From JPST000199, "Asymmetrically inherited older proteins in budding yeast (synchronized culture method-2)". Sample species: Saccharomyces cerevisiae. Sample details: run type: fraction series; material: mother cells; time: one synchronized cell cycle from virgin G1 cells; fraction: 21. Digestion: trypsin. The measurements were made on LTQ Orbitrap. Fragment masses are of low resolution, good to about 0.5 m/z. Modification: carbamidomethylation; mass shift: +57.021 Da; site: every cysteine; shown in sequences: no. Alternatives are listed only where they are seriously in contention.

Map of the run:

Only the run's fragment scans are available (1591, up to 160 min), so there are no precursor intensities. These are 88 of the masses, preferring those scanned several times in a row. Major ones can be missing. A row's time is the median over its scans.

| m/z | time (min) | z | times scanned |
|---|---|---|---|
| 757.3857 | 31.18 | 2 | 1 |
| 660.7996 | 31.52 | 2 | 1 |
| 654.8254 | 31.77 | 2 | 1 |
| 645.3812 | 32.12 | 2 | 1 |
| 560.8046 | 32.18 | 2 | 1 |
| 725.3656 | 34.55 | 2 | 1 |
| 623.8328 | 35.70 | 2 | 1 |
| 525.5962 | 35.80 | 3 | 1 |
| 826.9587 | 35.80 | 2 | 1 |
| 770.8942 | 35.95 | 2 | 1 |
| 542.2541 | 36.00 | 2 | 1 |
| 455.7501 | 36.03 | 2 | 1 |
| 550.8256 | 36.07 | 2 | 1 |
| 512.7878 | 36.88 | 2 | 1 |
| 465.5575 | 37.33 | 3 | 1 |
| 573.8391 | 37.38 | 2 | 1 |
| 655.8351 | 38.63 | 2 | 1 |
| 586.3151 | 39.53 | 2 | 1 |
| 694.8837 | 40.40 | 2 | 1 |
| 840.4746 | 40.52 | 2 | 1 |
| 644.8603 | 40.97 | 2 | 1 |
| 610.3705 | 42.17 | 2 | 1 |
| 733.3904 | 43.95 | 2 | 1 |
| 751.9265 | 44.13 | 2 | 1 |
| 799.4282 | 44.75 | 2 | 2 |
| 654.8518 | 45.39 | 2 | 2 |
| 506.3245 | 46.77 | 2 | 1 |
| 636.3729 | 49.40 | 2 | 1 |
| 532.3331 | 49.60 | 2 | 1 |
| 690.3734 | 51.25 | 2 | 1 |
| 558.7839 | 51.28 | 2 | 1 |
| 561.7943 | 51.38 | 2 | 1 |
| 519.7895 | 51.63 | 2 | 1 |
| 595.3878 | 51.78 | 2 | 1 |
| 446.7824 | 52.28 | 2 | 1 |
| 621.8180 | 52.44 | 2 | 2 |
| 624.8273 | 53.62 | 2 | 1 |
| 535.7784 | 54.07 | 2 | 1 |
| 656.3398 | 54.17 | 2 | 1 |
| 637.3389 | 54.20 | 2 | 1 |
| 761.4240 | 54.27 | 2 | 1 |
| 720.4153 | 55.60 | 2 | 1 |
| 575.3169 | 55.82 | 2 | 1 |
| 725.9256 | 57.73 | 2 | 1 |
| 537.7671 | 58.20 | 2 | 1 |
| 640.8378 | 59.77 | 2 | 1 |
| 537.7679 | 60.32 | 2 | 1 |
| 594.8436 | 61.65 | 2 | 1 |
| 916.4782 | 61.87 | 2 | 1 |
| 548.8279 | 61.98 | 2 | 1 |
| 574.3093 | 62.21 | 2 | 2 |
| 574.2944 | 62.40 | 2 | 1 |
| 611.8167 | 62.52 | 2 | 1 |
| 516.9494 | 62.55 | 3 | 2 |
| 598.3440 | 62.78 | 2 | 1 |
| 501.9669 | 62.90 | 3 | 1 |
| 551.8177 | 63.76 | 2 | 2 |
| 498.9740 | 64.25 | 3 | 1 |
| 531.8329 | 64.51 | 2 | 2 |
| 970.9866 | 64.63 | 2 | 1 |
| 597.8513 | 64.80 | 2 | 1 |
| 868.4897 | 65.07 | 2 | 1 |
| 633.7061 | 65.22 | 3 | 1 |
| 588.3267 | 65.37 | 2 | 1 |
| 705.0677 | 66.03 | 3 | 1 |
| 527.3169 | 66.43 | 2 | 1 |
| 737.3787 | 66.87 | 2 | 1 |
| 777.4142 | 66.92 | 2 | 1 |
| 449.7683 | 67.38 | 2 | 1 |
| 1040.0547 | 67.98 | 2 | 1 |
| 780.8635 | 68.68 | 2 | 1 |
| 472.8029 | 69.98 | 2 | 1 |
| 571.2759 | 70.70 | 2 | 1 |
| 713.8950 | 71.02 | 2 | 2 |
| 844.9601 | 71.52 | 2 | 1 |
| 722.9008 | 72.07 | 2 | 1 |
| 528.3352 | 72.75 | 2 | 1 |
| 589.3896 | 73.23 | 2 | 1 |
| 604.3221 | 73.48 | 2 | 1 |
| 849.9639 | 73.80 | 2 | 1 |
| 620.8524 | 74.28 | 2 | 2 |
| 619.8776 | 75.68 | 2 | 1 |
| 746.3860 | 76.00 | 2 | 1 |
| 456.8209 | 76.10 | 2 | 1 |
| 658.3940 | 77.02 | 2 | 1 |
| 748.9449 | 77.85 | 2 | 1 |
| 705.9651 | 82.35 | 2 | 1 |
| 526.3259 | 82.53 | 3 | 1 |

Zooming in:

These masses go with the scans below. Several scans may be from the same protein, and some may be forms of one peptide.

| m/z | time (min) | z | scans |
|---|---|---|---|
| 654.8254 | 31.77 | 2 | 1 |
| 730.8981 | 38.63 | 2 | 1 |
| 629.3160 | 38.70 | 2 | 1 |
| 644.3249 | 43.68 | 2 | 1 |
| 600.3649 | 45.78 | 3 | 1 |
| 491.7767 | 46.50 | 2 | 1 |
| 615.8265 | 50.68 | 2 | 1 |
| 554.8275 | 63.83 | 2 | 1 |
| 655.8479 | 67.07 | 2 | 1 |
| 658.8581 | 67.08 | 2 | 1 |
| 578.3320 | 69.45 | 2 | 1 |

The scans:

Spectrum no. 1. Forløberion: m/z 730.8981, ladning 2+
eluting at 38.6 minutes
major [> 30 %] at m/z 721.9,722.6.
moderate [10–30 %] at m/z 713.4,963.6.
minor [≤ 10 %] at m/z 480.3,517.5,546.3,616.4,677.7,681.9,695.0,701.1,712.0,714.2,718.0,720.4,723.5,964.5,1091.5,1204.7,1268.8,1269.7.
First choice: QQIKPSYVNVER (prob. 0.90)
Ions assigned:
721.9 parent-H2O²⁺
963.6 y(8)
964.5 y(8) iso1
1091.5 y(9)
1204.7 y(10)
616.4 y(5)

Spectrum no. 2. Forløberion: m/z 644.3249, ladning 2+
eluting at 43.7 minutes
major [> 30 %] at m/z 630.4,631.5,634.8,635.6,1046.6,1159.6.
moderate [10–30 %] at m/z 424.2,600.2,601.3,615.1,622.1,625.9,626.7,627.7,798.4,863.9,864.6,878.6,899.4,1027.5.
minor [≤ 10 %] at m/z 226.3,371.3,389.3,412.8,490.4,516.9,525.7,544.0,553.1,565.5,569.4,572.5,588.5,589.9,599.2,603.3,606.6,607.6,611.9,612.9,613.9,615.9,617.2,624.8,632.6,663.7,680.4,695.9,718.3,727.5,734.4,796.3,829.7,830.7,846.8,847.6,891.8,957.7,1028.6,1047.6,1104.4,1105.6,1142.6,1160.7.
First choice: KLFTNMEYNK (prob. 0.99)
Ions assigned:
635.6 parent-H2O²⁺
1159.6 y(9)
1046.6 y(8)
899.4 y(7)
424.2 y(3)
1027.5 b(8)
798.4 y(6)
864.6 b(7)
389.3 b(3)
1142.6 y(9)-NH3
553.1 y(4)
371.3 b(3)-H2O
1160.7 y(9) iso1
718.3 b(6)-NH3
490.4 b(4)
1047.6 y(8) iso1

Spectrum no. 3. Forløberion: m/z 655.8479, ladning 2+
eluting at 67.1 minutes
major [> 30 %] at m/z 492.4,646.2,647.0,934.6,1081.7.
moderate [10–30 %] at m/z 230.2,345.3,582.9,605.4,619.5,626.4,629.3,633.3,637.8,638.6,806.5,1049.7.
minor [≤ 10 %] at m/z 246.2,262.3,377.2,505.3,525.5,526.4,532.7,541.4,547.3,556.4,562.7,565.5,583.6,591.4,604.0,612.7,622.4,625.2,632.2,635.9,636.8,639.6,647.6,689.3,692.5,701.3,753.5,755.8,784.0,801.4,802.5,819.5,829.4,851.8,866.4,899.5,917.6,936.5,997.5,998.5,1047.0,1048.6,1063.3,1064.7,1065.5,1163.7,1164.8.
First choice: TQFQNSLFVAR (prob. 0.99)
Ions assigned:
1081.7 y(9)
647.0 parent-H2O²⁺
492.4 y(4)
934.6 y(8)
806.5 y(7)
605.4 y(5)
345.3 y(3)
230.2 b(2)
619.5 b(5)
541.4 y(9)²⁺
1065.5 b(9)
1048.6 b(9)-NH3
246.2 y(2)
819.5 b(7)
692.5 y(6)
377.2 b(3)
917.6 y(8)-NH3
505.3 b(4)
802.5 b(7)-NH3
1064.7 y(9)-NH3
689.3 b(6)-NH3
591.4 a(5)
801.4 b(7)-H2O

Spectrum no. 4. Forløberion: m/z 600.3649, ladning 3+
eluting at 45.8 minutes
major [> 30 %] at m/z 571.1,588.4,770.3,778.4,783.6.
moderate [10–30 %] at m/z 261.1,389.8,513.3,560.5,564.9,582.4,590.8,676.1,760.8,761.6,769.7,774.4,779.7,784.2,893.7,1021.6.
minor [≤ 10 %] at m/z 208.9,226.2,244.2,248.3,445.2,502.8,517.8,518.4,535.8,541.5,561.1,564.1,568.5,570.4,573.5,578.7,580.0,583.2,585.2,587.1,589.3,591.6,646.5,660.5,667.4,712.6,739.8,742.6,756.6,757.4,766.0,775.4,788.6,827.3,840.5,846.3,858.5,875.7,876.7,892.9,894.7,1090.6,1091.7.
First choice: (pyro)-QVLRVTLNLKYLIDK (prob. 0.90)
Ions assigned:
769.7 b(13)²⁺
779.7 y(6)
513.3 b(13)³⁺
560.5 y(9)²⁺
660.5 y(11)²⁺

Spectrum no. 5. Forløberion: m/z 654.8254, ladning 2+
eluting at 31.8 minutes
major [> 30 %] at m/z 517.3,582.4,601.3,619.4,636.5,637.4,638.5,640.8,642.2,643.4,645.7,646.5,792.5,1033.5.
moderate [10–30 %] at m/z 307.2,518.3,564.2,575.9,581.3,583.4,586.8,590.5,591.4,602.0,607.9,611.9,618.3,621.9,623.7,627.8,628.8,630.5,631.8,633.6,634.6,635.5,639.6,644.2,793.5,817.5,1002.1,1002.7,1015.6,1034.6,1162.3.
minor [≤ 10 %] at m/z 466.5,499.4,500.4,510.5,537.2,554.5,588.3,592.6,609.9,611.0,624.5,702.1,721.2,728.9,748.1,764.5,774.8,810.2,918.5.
First choice: FKDTYHPICK (prob. 0.99)
Ions assigned:
645.7 parent-H2O²⁺
792.5 b(6)
1033.5 y(8)
517.3 y(4)
1002.7 b(8)
518.3 y(4) iso1
1034.6 y(8) iso1
793.5 b(6) iso1
817.5 y(6)
307.2 y(2)
1015.6 y(8)-H2O
918.5 y(7)

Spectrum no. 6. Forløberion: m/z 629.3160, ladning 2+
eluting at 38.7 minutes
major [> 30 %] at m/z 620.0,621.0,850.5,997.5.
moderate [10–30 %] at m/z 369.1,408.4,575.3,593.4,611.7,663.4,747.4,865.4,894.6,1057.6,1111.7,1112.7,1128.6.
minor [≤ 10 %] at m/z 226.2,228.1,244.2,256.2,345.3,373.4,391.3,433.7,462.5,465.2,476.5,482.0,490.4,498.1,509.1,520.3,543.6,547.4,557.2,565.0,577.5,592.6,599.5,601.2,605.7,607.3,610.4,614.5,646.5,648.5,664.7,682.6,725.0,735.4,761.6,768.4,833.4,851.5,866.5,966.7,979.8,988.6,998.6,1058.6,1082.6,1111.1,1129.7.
First choice: RIGYSASDFNK (prob. 0.99)
Ions assigned:
850.5 b(8)
620.0 parent-H2O²⁺
997.5 b(9)
1111.7 b(10)
408.4 y(3)
1112.7 b(10) iso1
663.4 y(6)-H2O
593.4 y(5)-NH3
851.5 b(8) iso1
490.4 b(4)
648.5 b(6)
391.3 y(3)-NH3
998.6 b(9) iso1
735.4 b(7)
462.5 a(4)
610.4 y(5)
244.2 y(2)-NH3
577.5 b(5)
768.4 y(7)
988.6 y(9)

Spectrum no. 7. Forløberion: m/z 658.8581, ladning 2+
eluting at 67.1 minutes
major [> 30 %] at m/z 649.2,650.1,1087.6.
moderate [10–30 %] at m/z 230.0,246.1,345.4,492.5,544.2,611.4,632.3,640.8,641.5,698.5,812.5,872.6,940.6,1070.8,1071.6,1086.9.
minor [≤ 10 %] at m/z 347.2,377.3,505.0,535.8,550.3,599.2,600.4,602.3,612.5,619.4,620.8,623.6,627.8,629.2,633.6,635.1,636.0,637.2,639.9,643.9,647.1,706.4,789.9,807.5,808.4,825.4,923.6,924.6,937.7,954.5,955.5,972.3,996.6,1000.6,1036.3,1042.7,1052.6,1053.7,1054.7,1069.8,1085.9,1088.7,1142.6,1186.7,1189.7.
Against scan 3, this peptide measures about 6.02 Da heavier. Shared peaks include that scan's b(2), b(3) and b(5). Shifted by that mass: that scan's y(5) to 611.4, y(6) to 698.5, y(7) to 812.5, y(8) to 940.6, y(9) to 1087.6.
First choice: TQFQNSLFVAR(+6) (prob. 0.99)
Ions assigned:
1087.6 y(9)
812.5 y(7)
940.6 y(8)
544.2 y(9)²⁺
230.0 b(2)
698.5 y(6)
611.4 y(5)
377.3 b(3)
1088.7 y(9) iso1
619.4 b(5)
706.4 b(6)
602.3 b(5)-NH3
923.6 y(8)-NH3
612.5 y(5) iso1

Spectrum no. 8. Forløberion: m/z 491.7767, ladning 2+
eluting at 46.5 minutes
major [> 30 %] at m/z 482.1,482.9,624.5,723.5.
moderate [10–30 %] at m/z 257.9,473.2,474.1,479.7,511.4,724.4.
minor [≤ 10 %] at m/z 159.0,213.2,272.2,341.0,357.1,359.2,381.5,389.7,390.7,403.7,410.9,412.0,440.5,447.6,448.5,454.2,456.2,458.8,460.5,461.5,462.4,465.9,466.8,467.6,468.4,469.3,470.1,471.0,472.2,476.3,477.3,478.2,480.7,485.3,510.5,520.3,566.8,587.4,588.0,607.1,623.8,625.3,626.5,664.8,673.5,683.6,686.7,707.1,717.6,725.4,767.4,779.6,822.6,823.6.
First choice: TGTVIGCLR(+6) (prob. 0.98)
Ions assigned:
482.9 parent-H2O²⁺
624.5 y(5)
723.5 y(6)
511.4 y(4) or b(6)-H2O
724.4 y(6) iso1
472.2 b(5)
625.3 y(5) iso1
359.2 b(4)
159.0 b(2)

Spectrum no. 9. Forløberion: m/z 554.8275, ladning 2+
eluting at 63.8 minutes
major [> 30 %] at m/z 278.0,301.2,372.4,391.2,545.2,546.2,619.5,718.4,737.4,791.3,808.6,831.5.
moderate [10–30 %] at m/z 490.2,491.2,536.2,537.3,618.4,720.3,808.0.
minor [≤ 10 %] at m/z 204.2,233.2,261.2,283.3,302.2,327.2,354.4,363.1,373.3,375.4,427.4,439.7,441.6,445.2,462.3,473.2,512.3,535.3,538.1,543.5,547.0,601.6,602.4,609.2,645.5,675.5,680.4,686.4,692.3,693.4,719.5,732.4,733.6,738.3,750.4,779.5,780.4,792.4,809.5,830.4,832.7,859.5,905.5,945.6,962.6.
First choice: YNIVQLAPGK(+6) (prob. 0.98)
Ions assigned:
718.4 y(7)
831.5 y(8)
619.5 y(6)
278.0 b(2)
546.2 parent-H2O²⁺
391.2 b(3)
490.2 b(4)
618.4 b(5)
719.5 y(7) iso1
832.7 y(8) iso1
462.3 a(4)
945.6 y(9)
363.1 a(3)

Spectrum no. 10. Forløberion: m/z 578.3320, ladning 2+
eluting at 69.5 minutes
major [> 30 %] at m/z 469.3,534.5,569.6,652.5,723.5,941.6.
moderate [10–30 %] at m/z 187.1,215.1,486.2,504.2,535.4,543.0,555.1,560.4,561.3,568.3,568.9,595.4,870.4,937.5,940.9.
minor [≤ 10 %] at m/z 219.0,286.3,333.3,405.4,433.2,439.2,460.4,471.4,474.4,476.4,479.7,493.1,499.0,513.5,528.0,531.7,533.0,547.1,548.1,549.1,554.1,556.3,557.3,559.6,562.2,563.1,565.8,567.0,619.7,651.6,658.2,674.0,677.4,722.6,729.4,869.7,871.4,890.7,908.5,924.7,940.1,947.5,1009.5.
First choice: TIAFAGPMLTK(+6) (prob. 0.99)
Ions assigned:
941.6 y(9)
569.6 parent-H2O²⁺
652.5 y(6)
723.5 y(7)
870.4 y(8)
486.2 b(5)-H2O
595.4 y(5)
504.2 b(5)
215.1 b(2)
187.1 a(2)
433.2 b(4)
286.3 b(3)
471.4 y(9)²⁺
871.4 y(8) iso1
658.2 b(7)

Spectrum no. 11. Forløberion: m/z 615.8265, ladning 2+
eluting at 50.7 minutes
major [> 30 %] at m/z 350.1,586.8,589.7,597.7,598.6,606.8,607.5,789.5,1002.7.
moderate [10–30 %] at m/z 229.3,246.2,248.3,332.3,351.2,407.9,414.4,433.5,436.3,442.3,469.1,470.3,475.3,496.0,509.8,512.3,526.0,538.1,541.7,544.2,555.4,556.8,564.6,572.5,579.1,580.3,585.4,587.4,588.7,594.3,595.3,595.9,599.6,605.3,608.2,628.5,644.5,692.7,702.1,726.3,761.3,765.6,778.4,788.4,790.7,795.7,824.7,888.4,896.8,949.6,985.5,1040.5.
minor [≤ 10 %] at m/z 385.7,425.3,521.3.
First choice: NNNVSFLTTSK(+6) (prob. 0.99)
Ions assigned:
789.5 y(7)
606.8 parent-H2O²⁺
1002.7 y(9)
442.3 b(4) or y(4)
229.3 b(2)
555.4 y(5)
790.7 y(7) iso1
512.3 b(5)-NH3
425.3 y(4)-NH3 or b(4)-NH3

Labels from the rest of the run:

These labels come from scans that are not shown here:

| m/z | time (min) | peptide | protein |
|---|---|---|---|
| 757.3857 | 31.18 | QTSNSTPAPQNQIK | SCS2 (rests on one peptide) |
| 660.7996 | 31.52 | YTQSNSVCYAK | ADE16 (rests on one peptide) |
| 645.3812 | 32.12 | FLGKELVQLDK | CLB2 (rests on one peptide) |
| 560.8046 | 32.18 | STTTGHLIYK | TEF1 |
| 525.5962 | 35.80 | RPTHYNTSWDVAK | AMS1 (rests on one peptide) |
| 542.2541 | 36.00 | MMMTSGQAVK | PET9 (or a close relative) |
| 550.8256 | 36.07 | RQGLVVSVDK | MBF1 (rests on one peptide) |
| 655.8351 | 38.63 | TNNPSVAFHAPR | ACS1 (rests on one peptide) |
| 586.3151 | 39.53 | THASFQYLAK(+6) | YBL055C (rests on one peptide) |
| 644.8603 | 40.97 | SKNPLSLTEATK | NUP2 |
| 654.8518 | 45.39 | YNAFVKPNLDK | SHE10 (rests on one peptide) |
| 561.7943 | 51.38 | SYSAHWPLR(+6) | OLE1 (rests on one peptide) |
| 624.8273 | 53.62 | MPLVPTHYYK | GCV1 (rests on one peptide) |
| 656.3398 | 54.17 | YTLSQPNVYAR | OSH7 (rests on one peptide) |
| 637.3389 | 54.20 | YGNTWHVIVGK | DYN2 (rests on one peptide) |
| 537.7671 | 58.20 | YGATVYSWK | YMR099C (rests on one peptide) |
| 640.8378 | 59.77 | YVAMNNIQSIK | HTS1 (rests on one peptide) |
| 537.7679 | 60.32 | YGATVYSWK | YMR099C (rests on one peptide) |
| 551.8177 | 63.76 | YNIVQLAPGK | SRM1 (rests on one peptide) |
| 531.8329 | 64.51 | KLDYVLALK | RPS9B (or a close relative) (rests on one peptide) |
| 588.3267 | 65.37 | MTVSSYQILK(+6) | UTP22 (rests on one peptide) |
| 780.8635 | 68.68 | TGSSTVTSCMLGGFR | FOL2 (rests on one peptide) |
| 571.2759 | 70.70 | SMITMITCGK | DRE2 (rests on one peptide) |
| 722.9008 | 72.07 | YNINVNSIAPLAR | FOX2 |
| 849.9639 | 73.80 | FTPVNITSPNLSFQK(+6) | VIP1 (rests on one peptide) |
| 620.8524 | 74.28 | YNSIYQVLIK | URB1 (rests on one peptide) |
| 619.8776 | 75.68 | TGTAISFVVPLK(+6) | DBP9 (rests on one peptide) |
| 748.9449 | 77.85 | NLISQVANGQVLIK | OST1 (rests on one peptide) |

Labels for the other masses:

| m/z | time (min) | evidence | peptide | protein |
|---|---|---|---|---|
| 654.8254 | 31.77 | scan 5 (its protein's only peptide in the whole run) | FKDTYHPICK | LAP2 (rests on one peptide) |
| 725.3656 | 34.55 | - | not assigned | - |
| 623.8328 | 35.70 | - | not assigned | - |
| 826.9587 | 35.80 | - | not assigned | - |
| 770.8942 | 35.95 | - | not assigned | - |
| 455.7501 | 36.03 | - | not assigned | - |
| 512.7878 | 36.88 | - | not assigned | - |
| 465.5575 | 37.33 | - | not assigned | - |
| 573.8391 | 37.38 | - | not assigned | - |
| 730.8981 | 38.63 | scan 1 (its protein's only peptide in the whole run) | QQIKPSYVNVER | LSM12 (rests on one peptide) |
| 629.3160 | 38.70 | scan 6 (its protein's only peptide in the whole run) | RIGYSASDFNK | MET7 (rests on one peptide) |
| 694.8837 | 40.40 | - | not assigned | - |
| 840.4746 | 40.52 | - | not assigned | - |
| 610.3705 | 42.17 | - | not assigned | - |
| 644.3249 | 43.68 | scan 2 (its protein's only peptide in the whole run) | KLFTNMEYNK | EIS1 (rests on one peptide) |
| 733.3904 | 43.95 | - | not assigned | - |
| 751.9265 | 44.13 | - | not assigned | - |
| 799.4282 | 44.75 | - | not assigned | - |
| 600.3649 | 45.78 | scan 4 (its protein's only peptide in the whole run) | (pyro)-QVLRVTLNLKYLIDK | YVC1 (rests on one peptide) |
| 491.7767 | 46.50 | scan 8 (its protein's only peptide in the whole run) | TGTVIGCLR(+6) | OCA1 (rests on one peptide) |
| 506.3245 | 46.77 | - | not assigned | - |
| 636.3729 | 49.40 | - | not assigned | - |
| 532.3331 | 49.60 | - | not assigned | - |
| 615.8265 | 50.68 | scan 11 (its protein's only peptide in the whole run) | NNNVSFLTTSK(+6) | PAT1 (rests on one peptide) |
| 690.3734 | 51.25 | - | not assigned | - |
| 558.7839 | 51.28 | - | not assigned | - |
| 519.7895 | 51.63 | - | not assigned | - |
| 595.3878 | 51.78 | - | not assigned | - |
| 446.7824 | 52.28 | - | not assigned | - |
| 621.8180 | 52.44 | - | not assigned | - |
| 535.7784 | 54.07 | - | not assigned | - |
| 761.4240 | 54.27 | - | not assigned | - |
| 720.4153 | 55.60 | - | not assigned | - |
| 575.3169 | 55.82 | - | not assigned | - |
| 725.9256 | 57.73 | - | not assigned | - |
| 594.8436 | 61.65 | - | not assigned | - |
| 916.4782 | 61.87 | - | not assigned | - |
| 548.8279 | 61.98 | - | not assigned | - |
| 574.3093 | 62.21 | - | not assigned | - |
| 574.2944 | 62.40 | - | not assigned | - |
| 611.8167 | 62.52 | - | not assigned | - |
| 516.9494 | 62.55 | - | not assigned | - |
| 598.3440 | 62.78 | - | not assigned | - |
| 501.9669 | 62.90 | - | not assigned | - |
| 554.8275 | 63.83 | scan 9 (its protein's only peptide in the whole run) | YNIVQLAPGK(+6) | SRM1 (rests on one peptide) |
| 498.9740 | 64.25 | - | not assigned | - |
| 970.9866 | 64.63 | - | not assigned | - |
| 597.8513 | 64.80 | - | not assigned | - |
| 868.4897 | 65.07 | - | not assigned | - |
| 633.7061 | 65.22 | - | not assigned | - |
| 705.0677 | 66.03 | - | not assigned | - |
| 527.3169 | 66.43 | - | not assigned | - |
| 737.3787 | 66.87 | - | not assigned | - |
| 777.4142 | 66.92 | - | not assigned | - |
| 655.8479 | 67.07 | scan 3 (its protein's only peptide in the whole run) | TQFQNSLFVAR | GAD1 (rests on one peptide) |
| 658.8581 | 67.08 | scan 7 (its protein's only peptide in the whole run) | TQFQNSLFVAR(+6) | GAD1 (rests on one peptide) |
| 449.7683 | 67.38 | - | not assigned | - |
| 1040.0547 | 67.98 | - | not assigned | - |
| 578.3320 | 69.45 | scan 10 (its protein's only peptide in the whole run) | TIAFAGPMLTK(+6) | DBP8 (rests on one peptide) |
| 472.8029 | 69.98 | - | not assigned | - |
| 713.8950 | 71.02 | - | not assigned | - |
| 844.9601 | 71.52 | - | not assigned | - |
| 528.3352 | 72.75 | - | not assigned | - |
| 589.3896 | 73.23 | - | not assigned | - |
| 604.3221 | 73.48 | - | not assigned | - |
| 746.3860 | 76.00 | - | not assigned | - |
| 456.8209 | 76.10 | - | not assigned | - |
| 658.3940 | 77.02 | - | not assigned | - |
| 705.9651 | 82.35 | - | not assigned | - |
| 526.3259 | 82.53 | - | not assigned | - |